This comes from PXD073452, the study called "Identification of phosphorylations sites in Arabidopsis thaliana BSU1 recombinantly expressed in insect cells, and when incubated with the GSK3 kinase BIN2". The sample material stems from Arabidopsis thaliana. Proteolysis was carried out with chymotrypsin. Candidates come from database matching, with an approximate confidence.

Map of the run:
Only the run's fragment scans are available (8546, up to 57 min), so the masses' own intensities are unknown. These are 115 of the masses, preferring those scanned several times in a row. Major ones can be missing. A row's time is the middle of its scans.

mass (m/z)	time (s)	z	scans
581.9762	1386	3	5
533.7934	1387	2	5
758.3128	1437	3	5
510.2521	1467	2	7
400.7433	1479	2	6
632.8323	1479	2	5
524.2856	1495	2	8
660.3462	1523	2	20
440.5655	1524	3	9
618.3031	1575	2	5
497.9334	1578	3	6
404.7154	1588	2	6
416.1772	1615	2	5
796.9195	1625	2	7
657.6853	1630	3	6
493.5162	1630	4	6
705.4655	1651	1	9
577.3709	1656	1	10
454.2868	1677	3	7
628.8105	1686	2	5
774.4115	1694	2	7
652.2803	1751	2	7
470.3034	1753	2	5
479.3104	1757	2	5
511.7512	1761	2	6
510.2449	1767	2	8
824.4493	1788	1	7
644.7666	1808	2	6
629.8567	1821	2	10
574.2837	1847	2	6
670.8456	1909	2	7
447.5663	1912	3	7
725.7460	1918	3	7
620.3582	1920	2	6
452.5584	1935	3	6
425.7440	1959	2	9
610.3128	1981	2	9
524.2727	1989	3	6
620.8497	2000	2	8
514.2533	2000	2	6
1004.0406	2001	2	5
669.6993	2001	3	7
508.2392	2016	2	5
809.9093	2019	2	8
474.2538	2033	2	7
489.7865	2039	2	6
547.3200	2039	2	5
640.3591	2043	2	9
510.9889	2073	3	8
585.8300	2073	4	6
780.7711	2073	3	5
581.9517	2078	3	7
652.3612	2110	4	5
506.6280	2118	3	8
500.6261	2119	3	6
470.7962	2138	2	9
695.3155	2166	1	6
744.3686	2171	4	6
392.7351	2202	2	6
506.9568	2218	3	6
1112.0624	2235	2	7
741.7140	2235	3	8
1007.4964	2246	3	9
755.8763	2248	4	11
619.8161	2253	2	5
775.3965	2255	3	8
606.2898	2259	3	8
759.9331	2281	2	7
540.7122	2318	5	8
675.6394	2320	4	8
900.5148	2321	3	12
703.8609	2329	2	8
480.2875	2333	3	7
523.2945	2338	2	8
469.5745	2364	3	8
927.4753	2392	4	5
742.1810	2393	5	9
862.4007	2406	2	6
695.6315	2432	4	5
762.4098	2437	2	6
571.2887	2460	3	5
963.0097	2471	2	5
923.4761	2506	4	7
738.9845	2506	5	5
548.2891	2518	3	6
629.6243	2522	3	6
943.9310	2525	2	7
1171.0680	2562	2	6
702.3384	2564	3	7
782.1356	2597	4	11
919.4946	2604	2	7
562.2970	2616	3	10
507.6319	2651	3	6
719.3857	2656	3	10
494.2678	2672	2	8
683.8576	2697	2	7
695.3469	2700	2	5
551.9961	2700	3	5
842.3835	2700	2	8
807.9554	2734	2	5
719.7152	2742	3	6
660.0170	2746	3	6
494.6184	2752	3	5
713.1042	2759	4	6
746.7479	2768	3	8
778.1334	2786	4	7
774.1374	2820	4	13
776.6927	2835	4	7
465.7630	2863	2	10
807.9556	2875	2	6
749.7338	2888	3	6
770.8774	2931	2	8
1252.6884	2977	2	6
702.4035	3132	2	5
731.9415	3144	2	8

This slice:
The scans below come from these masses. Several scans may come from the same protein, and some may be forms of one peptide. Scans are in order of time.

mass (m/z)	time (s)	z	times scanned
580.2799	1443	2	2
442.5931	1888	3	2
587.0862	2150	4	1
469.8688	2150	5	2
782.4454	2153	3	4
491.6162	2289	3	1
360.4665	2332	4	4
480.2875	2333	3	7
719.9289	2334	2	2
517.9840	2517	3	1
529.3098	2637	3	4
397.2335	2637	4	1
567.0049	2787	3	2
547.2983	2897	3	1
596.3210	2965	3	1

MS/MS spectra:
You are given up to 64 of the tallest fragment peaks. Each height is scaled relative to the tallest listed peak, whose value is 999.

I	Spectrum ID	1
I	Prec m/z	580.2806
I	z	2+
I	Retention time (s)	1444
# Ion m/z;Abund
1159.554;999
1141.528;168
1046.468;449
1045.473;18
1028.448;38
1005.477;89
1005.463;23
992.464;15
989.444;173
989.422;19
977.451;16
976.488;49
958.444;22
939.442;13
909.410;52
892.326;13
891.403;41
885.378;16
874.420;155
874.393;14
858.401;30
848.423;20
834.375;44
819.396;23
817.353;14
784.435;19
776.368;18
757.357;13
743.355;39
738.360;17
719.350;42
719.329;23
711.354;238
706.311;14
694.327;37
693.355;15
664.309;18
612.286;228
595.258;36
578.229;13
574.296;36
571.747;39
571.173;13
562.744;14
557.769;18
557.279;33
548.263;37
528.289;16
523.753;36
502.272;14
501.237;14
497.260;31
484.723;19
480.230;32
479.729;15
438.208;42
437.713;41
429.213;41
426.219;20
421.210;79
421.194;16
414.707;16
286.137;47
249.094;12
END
Explained peaks: b3 286.137, y7++ 437.713, y4-NH3 480.230, y4 497.260, y5-NH3 595.258, y5 612.286, y6-NH3 694.327, y6 711.354, b7 819.396, b8-H2O 858.401, y7 874.420, y8 989.444, y9-H2O 1028.448, y9 1046.468, parent 1159.554
Interpretation: LGDYVDRGQH
Chance of being right: 0.99
Protein: Serine/threonine-protein phosphatase BSU1 (BSU1, Q9LR78) (or a close relative)

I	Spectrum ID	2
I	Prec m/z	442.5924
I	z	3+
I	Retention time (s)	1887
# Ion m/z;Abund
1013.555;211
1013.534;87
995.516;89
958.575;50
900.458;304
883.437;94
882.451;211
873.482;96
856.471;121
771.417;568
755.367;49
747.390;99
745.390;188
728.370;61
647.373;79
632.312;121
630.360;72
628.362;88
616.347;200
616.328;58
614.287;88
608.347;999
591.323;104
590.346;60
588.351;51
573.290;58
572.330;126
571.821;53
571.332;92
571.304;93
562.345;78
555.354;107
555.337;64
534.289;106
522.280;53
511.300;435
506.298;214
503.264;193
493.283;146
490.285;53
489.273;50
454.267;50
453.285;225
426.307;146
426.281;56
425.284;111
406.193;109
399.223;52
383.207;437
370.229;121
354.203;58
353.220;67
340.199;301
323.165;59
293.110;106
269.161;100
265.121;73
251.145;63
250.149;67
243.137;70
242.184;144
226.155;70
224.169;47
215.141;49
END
Explained peaks: internal IE-CO 215.141, internal PK 226.155, internal IE 243.137, y2 269.161, internal PKN 340.199, y3 383.207, b4 426.307, internal PKNI 453.285, internal YPKN 503.264, y4 511.300, internal KIEY 534.289, b5 555.354, y9++ 571.332, y5-NH3 591.323, y5 608.347, y6 771.417, y7-H2O 882.451, y7-NH3 883.437, y7 900.458, y8-H2O 995.516, y8 1013.534
Interpretation: ALKIEYPKNIH
Chance of being right: 0.99
Protein: Serine/threonine-protein phosphatase BSU1 (BSU1, Q9LR78)

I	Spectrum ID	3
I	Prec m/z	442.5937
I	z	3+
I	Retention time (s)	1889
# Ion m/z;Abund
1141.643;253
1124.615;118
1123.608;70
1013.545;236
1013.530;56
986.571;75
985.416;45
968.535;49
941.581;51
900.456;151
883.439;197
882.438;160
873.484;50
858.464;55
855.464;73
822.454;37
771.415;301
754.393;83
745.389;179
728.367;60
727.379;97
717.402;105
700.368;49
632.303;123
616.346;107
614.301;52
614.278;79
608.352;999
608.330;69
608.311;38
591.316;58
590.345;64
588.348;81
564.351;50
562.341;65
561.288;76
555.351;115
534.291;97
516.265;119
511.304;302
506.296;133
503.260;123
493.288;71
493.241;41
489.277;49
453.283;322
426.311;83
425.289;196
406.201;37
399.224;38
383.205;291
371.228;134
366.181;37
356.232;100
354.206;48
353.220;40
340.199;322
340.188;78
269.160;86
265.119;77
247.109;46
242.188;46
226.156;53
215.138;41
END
Same precursor as scan 2 and at about the same time. Shared peaks include scan 2's b5, y2, y3, y4, y5, y6, y7 and y8.
Explained peaks: internal PK 226.156, internal LK 242.188, y2 269.160, internal PKN 340.199, internal KIE-H2O 353.220, internal KNI 356.232, y3-NH3 366.181, internal KIE 371.228, y3 383.205, internal IEY 406.201, b4 426.311, internal PKNI 453.283, y4-H2O 493.288, internal YPKN 503.260, y4 511.304, internal KIEY 534.291, b5 555.351, y5-NH3 591.316, y5 608.352, y6-NH3 754.393, y6 771.415, y7-H2O 882.438, y7-NH3 883.439, y7 900.456, y8 1013.545, y9-NH3 1124.615, y9 1141.643
Interpretation: ALKIEYPKNIH
Chance of being right: 0.99
Protein: Serine/threonine-protein phosphatase BSU1 (BSU1, Q9LR78)

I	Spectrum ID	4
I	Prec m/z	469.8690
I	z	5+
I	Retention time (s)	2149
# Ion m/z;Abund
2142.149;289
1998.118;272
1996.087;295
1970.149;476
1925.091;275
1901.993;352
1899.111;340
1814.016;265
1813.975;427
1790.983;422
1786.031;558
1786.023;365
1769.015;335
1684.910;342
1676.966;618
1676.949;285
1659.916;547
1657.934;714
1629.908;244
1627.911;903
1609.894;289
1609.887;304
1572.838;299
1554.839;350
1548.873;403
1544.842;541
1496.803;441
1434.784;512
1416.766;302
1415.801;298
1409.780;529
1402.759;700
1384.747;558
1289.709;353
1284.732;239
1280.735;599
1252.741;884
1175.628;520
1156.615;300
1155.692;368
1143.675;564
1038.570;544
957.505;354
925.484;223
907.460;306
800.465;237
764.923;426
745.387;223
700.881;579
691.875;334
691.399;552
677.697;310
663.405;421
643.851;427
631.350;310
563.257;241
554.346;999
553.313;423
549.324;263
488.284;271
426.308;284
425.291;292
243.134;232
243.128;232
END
Against scan 3, the neutral mass is about 1019.55 Da heavier. The peaks in common include that scan's b4. Shifted by that mass: scan 3's y3 to 1402.759 (y12 here), y5 to 1627.911 (y14 here), y6 to 1790.983 (y15 here).
Explained peaks: b4 426.308, y8 925.484, y9 1038.570, y10 1175.628, y12-H2O 1384.747, y12 1402.759, y14-H2O 1609.894, y14 1627.911, y15 1790.983, y16-H2O 1901.993
Interpretation: ALKIEYPKNIHLIRGNHESL
Chance of being right: 0.90
Protein: Serine/threonine-protein phosphatase BSU1 (BSU1, Q9LR78)

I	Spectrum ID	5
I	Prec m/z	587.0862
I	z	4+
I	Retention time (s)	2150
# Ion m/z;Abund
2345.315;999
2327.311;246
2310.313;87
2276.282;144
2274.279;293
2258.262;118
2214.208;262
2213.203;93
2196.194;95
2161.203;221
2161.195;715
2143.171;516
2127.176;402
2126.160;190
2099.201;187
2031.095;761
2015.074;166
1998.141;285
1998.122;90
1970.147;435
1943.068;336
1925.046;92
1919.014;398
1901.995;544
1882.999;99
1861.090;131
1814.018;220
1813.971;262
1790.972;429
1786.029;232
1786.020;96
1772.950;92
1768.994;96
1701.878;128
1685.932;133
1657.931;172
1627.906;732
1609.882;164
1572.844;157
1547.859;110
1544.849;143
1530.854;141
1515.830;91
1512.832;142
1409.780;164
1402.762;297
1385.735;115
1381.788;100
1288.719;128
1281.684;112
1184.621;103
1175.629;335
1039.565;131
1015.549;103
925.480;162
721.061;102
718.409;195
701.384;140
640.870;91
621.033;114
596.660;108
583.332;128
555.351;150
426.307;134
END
Same neutral mass as scan 4, in a different charge state and at about the same time. Recurring here: scan 4's b4, y8, y10, y12, y14 and y15.
Explained peaks: b4 426.307, b5 555.351, b16+++ 621.033, b6-NH3 701.384, b6 718.409, y18+++ 721.061, y8 925.480, y10 1175.629, y11 1288.719, y12-NH3 1385.735, y12 1402.762, y13-H2O 1512.832, y13 1530.854, y14-H2O 1609.882, y14 1627.906, y15-H2O 1772.950, y15 1790.972, b16 1861.090, y16-H2O 1901.995, a17 1970.147, b17 1998.141, y17-H2O 2015.074, a18 2099.201, b18 2127.176, y18-H2O 2143.171, y18 2161.195, b19-H2O 2196.194, b19 2214.208, y19 2274.279, parent 2345.315
Interpretation: ALKIEYPKNIHLIRGNHESL
Chance of being right: 0.99
Protein: Serine/threonine-protein phosphatase BSU1 (BSU1, Q9LR78)

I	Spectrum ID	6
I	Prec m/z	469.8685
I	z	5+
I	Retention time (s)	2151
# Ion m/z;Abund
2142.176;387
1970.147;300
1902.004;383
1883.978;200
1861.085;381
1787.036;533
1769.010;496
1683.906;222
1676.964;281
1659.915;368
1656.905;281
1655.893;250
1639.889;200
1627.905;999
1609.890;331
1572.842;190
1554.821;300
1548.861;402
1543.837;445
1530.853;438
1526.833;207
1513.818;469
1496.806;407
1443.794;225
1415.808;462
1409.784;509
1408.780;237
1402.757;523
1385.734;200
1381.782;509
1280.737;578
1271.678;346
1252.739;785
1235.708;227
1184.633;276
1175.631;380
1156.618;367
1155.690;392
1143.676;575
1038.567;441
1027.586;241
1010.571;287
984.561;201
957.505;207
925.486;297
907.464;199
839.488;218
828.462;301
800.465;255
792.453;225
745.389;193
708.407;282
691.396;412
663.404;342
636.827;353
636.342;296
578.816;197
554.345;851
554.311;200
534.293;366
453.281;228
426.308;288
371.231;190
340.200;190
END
Same precursor as scan 4 and at about the same time. The peaks in common include that scan's b4, y8, y9, y10, y12 and y14.
Explained peaks: internal PKN 340.200, internal KIE 371.231, b4 426.308, internal PKNI 453.281, internal KIEY 534.293, y11-NH3++ 636.342, y8 925.486, y9 1038.567, y10 1175.631, y11-NH3 1271.678, y12-NH3 1385.734, y12 1402.757, y13-NH3 1513.818, y13 1530.853, y14-H2O 1609.890, y14 1627.905, b16 1861.085, y16-H2O 1902.004
Interpretation: ALKIEYPKNIHLIRGNHESL
Chance of being right: 0.90
Protein: Serine/threonine-protein phosphatase BSU1 (BSU1, Q9LR78)

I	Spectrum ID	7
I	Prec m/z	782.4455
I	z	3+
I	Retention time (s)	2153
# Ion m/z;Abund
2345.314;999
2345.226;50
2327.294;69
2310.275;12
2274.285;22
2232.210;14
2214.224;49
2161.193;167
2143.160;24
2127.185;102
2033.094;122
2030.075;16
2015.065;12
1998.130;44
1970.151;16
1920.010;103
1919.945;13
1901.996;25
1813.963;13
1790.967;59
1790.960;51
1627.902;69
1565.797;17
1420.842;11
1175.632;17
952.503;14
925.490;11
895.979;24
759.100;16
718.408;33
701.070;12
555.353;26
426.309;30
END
The same neutral mass as scan 5, in a different charge state and at about the same time. Recurring here: scan 5's b18, b19, y8, y10, y14, y15, y18 and y19.
Explained peaks: b4 426.309, b5 555.353, b6 718.408, y15++ 895.979, y8 925.490, y10 1175.632, b12 1420.842, y14 1627.902, y15 1790.967, y16-H2O 1901.996, y16 1920.010, a17 1970.151, b17 1998.130, y17-H2O 2015.065, y17 2033.094, b18 2127.185, y18-H2O 2143.160, y18 2161.193, b19 2214.224, y19 2274.285, parent 2345.314
Interpretation: ALKIEYPKNIHLIRGNHESL
Chance of being right: 0.99
Protein: Serine/threonine-protein phosphatase BSU1 (BSU1, Q9LR78)

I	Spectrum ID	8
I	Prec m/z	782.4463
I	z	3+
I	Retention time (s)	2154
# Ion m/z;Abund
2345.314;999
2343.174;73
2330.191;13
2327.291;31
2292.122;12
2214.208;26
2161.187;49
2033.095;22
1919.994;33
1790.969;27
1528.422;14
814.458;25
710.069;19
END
The same neutral mass as scan 5, at another charge and at about the same time. The peaks in common include scan 5's b19, y15 and y18.
Explained peaks: y14++ 814.458, y15 1790.969, y16 1919.994, y17 2033.095, y18 2161.187, b19 2214.208, parent 2345.314
Interpretation: ALKIEYPKNIHLIRGNHESL
Chance of being right: 0.90
Protein: Serine/threonine-protein phosphatase BSU1 (BSU1, Q9LR78)

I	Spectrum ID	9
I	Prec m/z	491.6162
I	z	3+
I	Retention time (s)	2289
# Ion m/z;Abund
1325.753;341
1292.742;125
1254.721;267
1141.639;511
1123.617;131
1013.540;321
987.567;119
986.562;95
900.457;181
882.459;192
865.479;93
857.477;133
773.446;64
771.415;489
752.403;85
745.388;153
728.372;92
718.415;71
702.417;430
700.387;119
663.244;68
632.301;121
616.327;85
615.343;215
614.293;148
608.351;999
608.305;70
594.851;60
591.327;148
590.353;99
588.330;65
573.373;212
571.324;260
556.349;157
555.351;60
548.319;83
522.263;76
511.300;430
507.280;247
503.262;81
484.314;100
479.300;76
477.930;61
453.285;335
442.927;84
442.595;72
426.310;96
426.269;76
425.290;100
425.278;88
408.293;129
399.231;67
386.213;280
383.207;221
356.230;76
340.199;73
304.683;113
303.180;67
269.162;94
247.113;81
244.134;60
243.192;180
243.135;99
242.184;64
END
Relative to scan 3, the neutral mass is about 147.07 Da heavier. Shared peaks include scan 3's y2, y3, y4, y5, y6, y7, y8 and y9. Shifted by that mass: scan 3's b4 to 573.373 (b5 here), b5 to 702.417 (b6 here).
Explained peaks: internal IE 243.135, y2 269.162, y5++ 304.683, internal PKN 340.199, internal KNI 356.230, y3 383.207, y6++ 386.213, internal ALKI 426.310, internal PKNI 453.285, internal LKIE 484.314, internal YPKN 503.262, y8++ 507.280, y4 511.300, b5-NH3 556.349, y9++ 571.324, b5 573.373, y5-NH3 591.327, y5 608.351, b6 702.417, y6 771.415, b7 865.479, y7-H2O 882.459, y7 900.457, y8 1013.540, y9-H2O 1123.617, y9 1141.639, y10 1254.721, y11 1325.753
Interpretation: FALKIEYPKNIH
Chance of being right: 0.99
Protein: Serine/threonine-protein phosphatase BSU1 (BSU1, Q9LR78)

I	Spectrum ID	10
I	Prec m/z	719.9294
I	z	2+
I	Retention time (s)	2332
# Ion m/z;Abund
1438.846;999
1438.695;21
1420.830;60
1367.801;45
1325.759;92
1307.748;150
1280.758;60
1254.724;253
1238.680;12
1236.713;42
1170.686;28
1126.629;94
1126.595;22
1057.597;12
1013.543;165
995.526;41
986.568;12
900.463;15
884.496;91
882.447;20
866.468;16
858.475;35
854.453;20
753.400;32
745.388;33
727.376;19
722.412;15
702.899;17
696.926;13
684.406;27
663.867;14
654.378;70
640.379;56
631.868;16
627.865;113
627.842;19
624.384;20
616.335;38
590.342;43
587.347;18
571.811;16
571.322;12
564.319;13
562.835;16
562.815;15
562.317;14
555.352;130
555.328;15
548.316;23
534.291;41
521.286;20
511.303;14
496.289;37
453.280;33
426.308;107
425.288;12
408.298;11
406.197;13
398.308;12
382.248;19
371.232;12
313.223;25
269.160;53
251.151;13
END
Compared with scan 3, this peptide measures about 113.08 Da heavier. The peaks in common include scan 3's b4 and b5. Shifted by that mass: scan 3's y2 to 382.248 (y3 here), y3 to 496.289 (y4 here), y4 to 624.384 (y5 here), y6 to 884.496 (y7 here), y7 to 1013.543 (y8 here).
Explained peaks: y2-H2O 251.151, y2 269.160, b3 313.223, internal KIE 371.232, y3 382.248, internal IEY 406.197, b4-H2O 408.298, b4 426.308, internal PKNI 453.280, y4 496.289, internal KIEY 534.291, b5 555.352, internal PKNIH 590.342, y5 624.384, y10++ 627.865, b11++ 654.378, y11++ 684.406, y7 884.496, y8-H2O 995.526, y8 1013.543, b9 1057.597, y9 1126.629, b10 1170.686, y10-H2O 1236.713, y10 1254.724, b11 1307.748, y11 1367.801, parent 1438.846
Interpretation: ALKIEYPKNIHL
Chance of being right: 0.99
Protein: Serine/threonine-protein phosphatase BSU1 (BSU1, Q9LR78)

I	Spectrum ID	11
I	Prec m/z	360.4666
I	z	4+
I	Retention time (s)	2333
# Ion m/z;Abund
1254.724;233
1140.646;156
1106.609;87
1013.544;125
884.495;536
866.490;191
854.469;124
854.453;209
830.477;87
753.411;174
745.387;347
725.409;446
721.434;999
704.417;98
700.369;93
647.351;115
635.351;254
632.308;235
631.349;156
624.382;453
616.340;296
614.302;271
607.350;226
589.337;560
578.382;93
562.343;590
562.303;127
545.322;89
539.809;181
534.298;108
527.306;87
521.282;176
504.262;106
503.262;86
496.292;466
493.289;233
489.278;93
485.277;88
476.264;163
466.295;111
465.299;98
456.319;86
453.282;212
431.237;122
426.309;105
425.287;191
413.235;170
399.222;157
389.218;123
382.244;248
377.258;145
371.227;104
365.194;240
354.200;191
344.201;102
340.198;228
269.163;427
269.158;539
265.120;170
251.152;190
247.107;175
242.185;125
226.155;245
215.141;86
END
Same neutral mass as scan 10, in a different charge state and at about the same time. Recurring here: that scan's b4, y2, y3, y4, y5, y7, y8 and y10.
Explained peaks: y2-H2O 251.152, y2 269.163, internal PKN 340.198, internal NIH 365.194, internal KIE 371.227, y3 382.244, internal YPK 389.218, b4 426.309, internal PKNI 453.282, internal KNIH 493.289, y4 496.292, internal YPKN 503.262, y5-NH3 607.350, y5 624.382, y6-NH3 704.417, y6 721.434, y7 884.495, y8 1013.544, y10 1254.724
Interpretation: ALKIEYPKNIHL
Chance of being right: 0.99
Protein: Serine/threonine-protein phosphatase BSU1 (BSU1, Q9LR78)

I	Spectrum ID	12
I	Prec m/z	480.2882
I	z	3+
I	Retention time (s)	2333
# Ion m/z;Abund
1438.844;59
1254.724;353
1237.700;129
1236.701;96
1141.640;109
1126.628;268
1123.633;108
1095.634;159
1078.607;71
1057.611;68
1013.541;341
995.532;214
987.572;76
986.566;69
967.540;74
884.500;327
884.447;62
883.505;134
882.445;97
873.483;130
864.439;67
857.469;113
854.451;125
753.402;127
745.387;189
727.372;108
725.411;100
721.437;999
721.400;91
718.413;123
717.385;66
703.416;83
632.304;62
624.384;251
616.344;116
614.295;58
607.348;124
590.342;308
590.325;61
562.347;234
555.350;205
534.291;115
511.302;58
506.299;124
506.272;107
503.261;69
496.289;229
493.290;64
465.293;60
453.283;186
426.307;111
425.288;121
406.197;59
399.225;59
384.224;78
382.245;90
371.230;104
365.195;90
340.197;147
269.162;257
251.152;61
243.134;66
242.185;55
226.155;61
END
Same neutral mass as scan 10, at another charge and at about the same time. Recurring here: scan 10's y2, y3, y4, y5, y7, y8, y9 and y10.
Explained peaks: internal PK 226.155, internal LK 242.185, internal IE 243.134, y2-H2O 251.152, y2 269.162, internal PKN 340.197, internal NIH 365.195, internal KIE 371.230, y3 382.245, internal IEY 406.197, b4 426.307, internal PKNI 453.283, internal KNIH 493.290, y4 496.289, internal YPKN 503.261, internal KIEY 534.291, b5 555.350, internal PKNIH 590.342, y5 624.384, b6 718.413, y6 721.437, y7 884.500, y8-H2O 995.532, y8 1013.541, b9 1057.611, y9 1126.628, y10-H2O 1236.701, y10-NH3 1237.700, y10 1254.724, parent 1438.844
Interpretation: ALKIEYPKNIHL
Chance of being right: 0.99
Protein: Serine/threonine-protein phosphatase BSU1 (BSU1, Q9LR78)

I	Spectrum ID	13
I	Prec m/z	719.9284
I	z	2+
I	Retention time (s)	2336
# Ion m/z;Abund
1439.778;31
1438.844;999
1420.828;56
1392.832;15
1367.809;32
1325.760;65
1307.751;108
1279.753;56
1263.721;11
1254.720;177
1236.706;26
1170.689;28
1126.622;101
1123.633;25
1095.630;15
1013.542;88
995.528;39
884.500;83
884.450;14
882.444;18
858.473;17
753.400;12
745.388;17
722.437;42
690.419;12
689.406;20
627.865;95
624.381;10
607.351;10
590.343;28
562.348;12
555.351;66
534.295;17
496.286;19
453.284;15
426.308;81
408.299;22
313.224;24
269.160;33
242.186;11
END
The same neutral mass as scan 12, at another charge and at about the same time. Recurring here: that scan's b5, y2, y4, y5, y7, y8, y9 and y10.
Explained peaks: internal LK 242.186, y2 269.160, b3 313.224, b4-H2O 408.299, b4 426.308, internal PKNI 453.284, y4 496.286, internal KIEY 534.295, b5 555.351, internal PKNIH 590.343, y5-NH3 607.351, y5 624.381, y10++ 627.865, y7 884.500, y8-H2O 995.528, y8 1013.542, y9 1126.622, b10 1170.689, y10-H2O 1236.706, y10 1254.720, a11 1279.753, b11 1307.751, y11 1367.809, parent 1438.844
Interpretation: ALKIEYPKNIHL
Chance of being right: 0.99
Protein: Serine/threonine-protein phosphatase BSU1 (BSU1, Q9LR78)

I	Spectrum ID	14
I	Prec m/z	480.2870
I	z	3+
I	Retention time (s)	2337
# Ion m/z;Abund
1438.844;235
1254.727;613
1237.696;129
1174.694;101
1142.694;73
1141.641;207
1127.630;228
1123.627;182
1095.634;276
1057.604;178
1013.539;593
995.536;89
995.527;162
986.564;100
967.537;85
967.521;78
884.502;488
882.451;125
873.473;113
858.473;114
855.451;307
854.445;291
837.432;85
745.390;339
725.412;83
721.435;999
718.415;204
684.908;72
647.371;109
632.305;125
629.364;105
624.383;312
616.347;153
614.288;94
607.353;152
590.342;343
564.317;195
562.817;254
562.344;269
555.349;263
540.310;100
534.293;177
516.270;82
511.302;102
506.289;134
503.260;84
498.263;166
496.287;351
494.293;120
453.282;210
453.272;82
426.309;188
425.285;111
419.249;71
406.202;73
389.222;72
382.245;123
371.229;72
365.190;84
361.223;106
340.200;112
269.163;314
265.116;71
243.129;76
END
Same neutral mass as scan 11, at another charge and at about the same time. Recurring here: that scan's y2, y3, y4, y5, y6, y7, y8 and y10.
Explained peaks: y2 269.163, internal PKN 340.200, y6++ 361.223, internal KIE 371.229, y3 382.245, internal YPK 389.222, b4 426.309, internal PKNI 453.282, y4 496.287, y8-H2O++ 498.263, internal YPKN 503.260, internal KIEY 534.293, b5 555.349, internal PKNIH 590.342, y5-NH3 607.353, y5 624.383, b6 718.415, y6 721.435, y7 884.502, y8-H2O 995.527, y8 1013.539, b9 1057.604, y10-NH3 1237.696, y10 1254.727, parent 1438.844
Interpretation: ALKIEYPKNIHL
Chance of being right: 0.99
Protein: Serine/threonine-protein phosphatase BSU1 (BSU1, Q9LR78)

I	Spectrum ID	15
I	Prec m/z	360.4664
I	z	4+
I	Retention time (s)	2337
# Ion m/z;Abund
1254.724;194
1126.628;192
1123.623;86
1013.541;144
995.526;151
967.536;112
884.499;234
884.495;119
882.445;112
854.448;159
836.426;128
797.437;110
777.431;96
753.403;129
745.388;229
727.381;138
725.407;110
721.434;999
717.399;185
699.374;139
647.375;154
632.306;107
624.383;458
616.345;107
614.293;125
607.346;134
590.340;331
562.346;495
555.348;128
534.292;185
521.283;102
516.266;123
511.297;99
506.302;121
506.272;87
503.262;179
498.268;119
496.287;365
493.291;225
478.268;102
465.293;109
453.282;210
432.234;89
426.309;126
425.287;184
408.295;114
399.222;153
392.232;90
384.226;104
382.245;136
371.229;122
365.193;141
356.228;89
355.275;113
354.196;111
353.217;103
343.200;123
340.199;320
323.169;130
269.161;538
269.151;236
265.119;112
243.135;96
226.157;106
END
Same precursor as scan 11 and at about the same time. Shared peaks include scan 11's y2, y3, y4, y5, y6, y7, y8 and y10.
Explained peaks: y2 269.161, internal PKN 340.199, internal KIE-H2O 353.217, internal KNI 356.228, internal NIH 365.193, internal KIE 371.229, y3 382.245, b4-H2O 408.295, b4 426.309, internal PKNI 453.282, internal KNIH 493.291, y4 496.287, y8-H2O++ 498.268, internal YPKN 503.262, internal KIEY 534.292, b5 555.348, internal PKNIH 590.340, y5 624.383, y6 721.434, y7 884.499, y8-H2O 995.526, y8 1013.541, y9 1126.628, y10 1254.724
Interpretation: ALKIEYPKNIHL
Chance of being right: 0.99
Protein: Serine/threonine-protein phosphatase BSU1 (BSU1, Q9LR78)

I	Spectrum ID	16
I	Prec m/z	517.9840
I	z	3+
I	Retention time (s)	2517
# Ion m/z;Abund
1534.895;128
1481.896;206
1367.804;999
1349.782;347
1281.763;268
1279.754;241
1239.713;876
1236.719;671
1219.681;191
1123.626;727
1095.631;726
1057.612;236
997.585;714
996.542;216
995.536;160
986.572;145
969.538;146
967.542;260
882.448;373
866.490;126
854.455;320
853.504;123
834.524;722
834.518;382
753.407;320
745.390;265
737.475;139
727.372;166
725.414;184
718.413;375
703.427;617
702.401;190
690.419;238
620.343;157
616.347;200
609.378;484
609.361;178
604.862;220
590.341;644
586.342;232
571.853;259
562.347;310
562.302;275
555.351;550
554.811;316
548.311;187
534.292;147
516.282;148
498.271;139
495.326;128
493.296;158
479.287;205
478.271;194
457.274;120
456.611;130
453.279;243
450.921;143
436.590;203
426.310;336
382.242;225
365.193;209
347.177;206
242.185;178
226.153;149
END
Relative to scan 10, this peptide measures about 113.09 Da heavier. Recurring here: that scan's b4, b5 and b9. Shifted by that mass: that scan's y2 to 382.242 (y3 here), y3 to 495.326 (y4 here), y4 to 609.378 (y5 here), y5 to 737.475 (y6 here), y7 to 997.585 (y8 here).
Explained peaks: internal NIH 365.193, y3 382.242, b4 426.310, internal PKNI 453.279, y4 495.326, internal KIEY 534.292, y9-H2O++ 554.811, b5 555.351, internal PKNIH 590.341, y5 609.378, a6 690.419, b12-NH3++ 702.401, internal PKNIHL 703.427, b6 718.413, y6 737.475, y7 834.518, y8 997.585, b9 1057.612, y10 1239.713, y11-H2O 1349.782, y11 1367.804
Interpretation: ALKIEYPKNIHLI
Chance of being right: 0.99
Protein: Serine/threonine-protein phosphatase BSU1 (BSU1, Q9LR78)

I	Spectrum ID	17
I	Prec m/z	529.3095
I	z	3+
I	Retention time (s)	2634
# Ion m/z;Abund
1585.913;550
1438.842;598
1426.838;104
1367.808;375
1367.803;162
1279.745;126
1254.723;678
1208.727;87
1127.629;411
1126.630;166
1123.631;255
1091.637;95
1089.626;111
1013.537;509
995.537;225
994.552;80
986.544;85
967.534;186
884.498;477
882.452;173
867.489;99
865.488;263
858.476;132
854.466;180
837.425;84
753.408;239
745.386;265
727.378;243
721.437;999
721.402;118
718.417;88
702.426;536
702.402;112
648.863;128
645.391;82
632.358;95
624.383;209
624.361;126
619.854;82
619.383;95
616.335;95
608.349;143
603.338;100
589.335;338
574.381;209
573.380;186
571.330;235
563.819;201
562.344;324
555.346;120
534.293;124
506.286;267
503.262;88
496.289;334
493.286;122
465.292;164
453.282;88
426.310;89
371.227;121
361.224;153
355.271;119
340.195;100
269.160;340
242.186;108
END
Relative to scan 9, the neutral mass is about 113.08 Da heavier. Recurring here: scan 9's b5, b6 and b7. Shifted by that mass, divided by the ion's charge: that scan's y3 to 496.289 (y4 here), y4 to 624.383 (y5 here), y5 to 721.437 (y6 here), y5++ to 361.224 (y6++ here), y6 to 884.498 (y7 here).
Explained peaks: internal LK 242.186, y2 269.160, internal LKI 355.271, y6++ 361.224, internal KIE 371.227, internal ALKI 426.310, internal PKNI 453.282, internal KNIH 493.286, y4 496.289, internal YPKN 503.262, internal KIEY 534.293, y9++ 563.819, b5 573.380, y5 624.383, b6 702.426, y6 721.437, b7 865.488, y7-NH3 867.489, y7 884.498, y8-H2O 995.537, y8 1013.537, y9 1126.630, y10 1254.723, y11 1367.803, y12 1438.842, parent 1585.913
Interpretation: FALKIEYPKNIHL
Chance of being right: 0.99
Protein: Serine/threonine-protein phosphatase BSU1 (BSU1, Q9LR78)

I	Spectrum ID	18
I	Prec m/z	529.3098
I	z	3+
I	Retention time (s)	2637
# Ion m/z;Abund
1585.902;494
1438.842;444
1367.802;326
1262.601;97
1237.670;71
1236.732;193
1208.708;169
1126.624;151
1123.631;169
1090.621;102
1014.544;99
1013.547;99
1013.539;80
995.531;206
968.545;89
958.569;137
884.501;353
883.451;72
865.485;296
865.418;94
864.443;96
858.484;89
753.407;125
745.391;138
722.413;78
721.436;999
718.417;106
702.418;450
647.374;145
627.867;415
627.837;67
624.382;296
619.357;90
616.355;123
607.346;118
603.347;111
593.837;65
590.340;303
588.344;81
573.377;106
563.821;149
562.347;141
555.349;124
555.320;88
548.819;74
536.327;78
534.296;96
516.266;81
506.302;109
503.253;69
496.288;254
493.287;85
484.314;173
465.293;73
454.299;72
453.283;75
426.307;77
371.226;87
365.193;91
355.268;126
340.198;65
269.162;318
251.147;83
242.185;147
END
The same precursor as scan 17 and at about the same time. The peaks in common include that scan's y5, y6, y7, y8, y9, y9++, y11 and y12.
Explained peaks: internal LK 242.185, y2 269.162, internal PKN 340.198, internal LKI 355.268, internal NIH 365.193, internal KIE 371.226, internal ALKI 426.307, internal PKNI 453.283, internal LKIE 484.314, internal KNIH 493.287, y4 496.288, internal IEYP 503.253, internal KIEY 534.296, y9++ 563.821, b5 573.377, internal PKNIH 590.340, b10-H2O++ 593.837, y10-NH3++ 619.357, y5 624.382, y10++ 627.867, b6 702.418, y6 721.436, b7 865.485, y7 884.501, y8-H2O 995.531, y8 1013.539, y8 isotope 1014.544, b9 1090.621, y9 1126.624, y11 1367.802, y12 1438.842, parent 1585.902
Interpretation: FALKIEYPKNIHL
Chance of being right: 0.99
Protein: Serine/threonine-protein phosphatase BSU1 (BSU1, Q9LR78)

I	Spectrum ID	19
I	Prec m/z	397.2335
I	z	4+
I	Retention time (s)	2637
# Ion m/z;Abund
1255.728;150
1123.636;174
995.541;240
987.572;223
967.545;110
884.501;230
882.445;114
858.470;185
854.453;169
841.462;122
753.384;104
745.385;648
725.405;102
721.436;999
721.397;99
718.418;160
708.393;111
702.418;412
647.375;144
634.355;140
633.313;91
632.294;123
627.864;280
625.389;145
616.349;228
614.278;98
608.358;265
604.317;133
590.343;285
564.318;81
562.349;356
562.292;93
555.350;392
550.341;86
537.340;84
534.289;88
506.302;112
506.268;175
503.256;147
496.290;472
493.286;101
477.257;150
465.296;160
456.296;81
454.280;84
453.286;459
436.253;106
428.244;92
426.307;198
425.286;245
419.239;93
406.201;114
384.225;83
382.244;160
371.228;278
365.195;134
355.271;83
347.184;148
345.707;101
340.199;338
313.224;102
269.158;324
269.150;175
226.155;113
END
The same neutral mass as scan 17, at another charge and at about the same time. The peaks in common include scan 17's b6, y2, y4, y6 and y7.
Explained peaks: y2 269.158, internal ALK 313.224, internal PKN 340.199, internal LKI 355.271, internal NIH 365.195, internal KIE 371.228, y3 382.244, internal ALKI 426.307, internal KNIH 493.286, y4 496.290, internal KIEY 534.289, internal PKNIH 590.343, y10++ 627.864, b6 702.418, y6 721.436, y7 884.501, y8-H2O 995.541
Interpretation: FALKIEYPKNIHL
Chance of being right: 0.99
Protein: Serine/threonine-protein phosphatase BSU1 (BSU1, Q9LR78)

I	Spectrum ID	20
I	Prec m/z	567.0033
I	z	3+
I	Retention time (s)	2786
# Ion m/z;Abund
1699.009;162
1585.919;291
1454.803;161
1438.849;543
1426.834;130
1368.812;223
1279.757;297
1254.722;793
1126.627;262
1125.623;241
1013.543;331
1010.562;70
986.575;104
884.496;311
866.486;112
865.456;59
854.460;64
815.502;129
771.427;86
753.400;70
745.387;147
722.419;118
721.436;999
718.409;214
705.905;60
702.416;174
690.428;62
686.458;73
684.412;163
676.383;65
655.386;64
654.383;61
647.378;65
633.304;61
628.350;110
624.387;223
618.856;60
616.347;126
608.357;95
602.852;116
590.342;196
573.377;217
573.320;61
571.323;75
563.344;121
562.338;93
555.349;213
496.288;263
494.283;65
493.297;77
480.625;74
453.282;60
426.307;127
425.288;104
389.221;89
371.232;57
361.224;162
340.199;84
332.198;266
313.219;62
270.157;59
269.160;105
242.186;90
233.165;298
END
Relative to scan 18, this peptide measures about 113.08 Da heavier. Shared peaks include that scan's y2, y4, y5, y6, y7, y8, y9 and y12. Moved by the same mass, divided by the ion's charge: scan 18's b5 to 686.458 (b6 here), b6 to 815.502 (b7 here), y10++ to 684.412 (y11++ here).
Explained peaks: a2 233.165, internal LK 242.186, y2 269.160, b3 332.198, internal PKN 340.199, y6++ 361.224, internal KIE 371.232, internal YPK 389.221, internal ALKI 426.307, internal PKNI 453.282, y4 496.288, b5 573.377, internal PKNIH 590.342, y10-H2O++ 618.856, y5 624.387, y11++ 684.412, b6 686.458, y6 721.436, b7 815.502, y7 884.496, y8 1013.543, y9 1126.627, y10 1254.722, y12 1438.849, y13 1585.919
Interpretation: LFALKIEYPKNIHL
Chance of being right: 0.99
Protein: Serine/threonine-protein phosphatase BSU1 (BSU1, Q9LR78)

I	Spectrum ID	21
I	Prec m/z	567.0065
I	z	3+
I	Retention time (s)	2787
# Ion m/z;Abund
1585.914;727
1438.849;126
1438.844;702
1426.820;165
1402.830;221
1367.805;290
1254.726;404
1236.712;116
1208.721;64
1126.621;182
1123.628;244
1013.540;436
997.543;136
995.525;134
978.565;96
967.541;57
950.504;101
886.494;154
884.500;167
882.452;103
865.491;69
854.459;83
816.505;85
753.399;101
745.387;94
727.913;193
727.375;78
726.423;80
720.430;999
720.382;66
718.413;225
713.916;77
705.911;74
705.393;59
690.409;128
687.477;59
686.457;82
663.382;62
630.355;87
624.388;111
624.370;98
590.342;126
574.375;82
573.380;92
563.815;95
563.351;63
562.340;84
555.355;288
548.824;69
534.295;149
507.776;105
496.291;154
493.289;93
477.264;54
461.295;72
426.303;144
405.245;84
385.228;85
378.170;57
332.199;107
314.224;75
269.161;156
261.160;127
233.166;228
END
Same precursor as scan 20 and at about the same time. The peaks in common include scan 20's y4, y5, y7, y8, y9, y10, y12 and y13.
Explained peaks: a2 233.166, b2 261.160, y2 269.161, b3 332.199, internal KNIH 493.289, y4 496.291, internal KIEY 534.295, y9++ 563.815, b5 573.380, internal PKNIH 590.342, y5 624.388, b6 686.457, y7 884.500, b8 978.565, y8-H2O 995.525, y8 1013.540, y9 1126.621, y10-H2O 1236.712, y10 1254.726, y11 1367.805, y12 1438.844, y13 1585.914
Interpretation: LFALKIEYPKNIHL
Chance of being right: 0.99
Protein: Serine/threonine-protein phosphatase BSU1 (BSU1, Q9LR78)

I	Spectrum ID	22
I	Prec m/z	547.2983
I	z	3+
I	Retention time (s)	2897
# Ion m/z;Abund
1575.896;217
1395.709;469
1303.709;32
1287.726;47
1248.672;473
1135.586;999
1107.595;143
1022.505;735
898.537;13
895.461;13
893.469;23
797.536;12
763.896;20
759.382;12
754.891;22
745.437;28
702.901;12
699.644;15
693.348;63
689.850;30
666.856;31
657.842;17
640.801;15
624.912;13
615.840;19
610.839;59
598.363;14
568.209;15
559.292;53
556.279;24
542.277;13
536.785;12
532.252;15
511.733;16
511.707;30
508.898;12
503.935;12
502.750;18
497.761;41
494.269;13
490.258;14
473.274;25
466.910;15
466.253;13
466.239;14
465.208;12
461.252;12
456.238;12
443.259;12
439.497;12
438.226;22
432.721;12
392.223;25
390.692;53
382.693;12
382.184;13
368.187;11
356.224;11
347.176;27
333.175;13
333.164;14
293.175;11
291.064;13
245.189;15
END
Explained peaks: y2 245.189, b6++ 347.176, b7-NH3++ 382.184, b7++ 390.692, y3 392.223, b8-H2O++ 438.226, internal QHSL 466.239, b9-H2O++ 502.750, b10-H2O++ 559.292, b11-H2O++ 615.840, b12-NH3++ 689.850, b6 693.348, b8 893.469, b9 1022.505, a10 1107.595, b10 1135.586, b11 1248.672, b12 1395.709
Interpretation: VDRGQHSLEIIM(ox)LL
Chance of being right: 0.99
Protein: Serine/threonine-protein phosphatase BSU1 (BSU1, Q9LR78)

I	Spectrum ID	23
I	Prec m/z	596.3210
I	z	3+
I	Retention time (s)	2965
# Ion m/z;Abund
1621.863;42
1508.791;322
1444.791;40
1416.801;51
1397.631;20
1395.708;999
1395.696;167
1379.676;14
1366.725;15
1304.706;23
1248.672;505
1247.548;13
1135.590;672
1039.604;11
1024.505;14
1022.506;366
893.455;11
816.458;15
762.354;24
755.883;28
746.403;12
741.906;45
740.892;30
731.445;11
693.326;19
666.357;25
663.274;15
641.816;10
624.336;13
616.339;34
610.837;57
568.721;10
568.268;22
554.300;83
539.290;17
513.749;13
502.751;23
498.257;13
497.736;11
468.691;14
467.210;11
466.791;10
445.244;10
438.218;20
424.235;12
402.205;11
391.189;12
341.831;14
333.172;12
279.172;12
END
Relative to scan 22, the neutral mass is about 147.07 Da heavier. Shared peaks include scan 22's b8, b9, b10, b11 and b12. Shifted by that mass: that scan's y3 to 539.290 (y4 here).
Explained peaks: y2 279.172, b9-H2O++ 502.751, y4 539.290, y10++ 616.339, b7-H2O 762.354, b8 893.455, b9 1022.506, b10 1135.590, b11 1248.672, b12 1395.708, b13-CH4SO 1444.791, b13 1508.791, b14 1621.863
Interpretation: VDRGQHSLEIIM(ox)LLF
Chance of being right: 0.99
Protein: Serine/threonine-protein phosphatase BSU1 (BSU1, Q9LR78)

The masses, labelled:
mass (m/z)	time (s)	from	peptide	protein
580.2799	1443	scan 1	LGDYVDRGQH	BSU1 (or a close relative)
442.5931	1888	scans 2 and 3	ALKIEYPKNIH	BSU1
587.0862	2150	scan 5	ALKIEYPKNIHLIRGNHESL	BSU1
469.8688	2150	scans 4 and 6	ALKIEYPKNIHLIRGNHESL	BSU1
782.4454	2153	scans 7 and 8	ALKIEYPKNIHLIRGNHESL	BSU1
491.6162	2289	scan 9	FALKIEYPKNIH	BSU1
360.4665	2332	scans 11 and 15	ALKIEYPKNIHL	BSU1
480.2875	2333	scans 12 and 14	ALKIEYPKNIHL	BSU1
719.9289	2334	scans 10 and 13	ALKIEYPKNIHL	BSU1
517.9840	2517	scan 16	ALKIEYPKNIHLI	BSU1
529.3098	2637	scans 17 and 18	FALKIEYPKNIHL	BSU1
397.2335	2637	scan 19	FALKIEYPKNIHL	BSU1
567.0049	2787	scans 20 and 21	LFALKIEYPKNIHL	BSU1
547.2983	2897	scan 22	VDRGQHSLEIIM(ox)LL	BSU1
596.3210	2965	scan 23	VDRGQHSLEIIM(ox)LLF	BSU1

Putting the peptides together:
- Scans 1, 2, 3, 4, 5, 6, 7, 8, 9, 10, 11, 12, 13, 14, 15, 16, 17, 18, 19, 20, 21, 22 and 23: 10 peptides of Serine/threonine-protein phosphatase BSU1 (BSU1, Q9LR78). These scans cover residues 542-580 of its 793 residues. 1 of the peptides could also come from a close relative.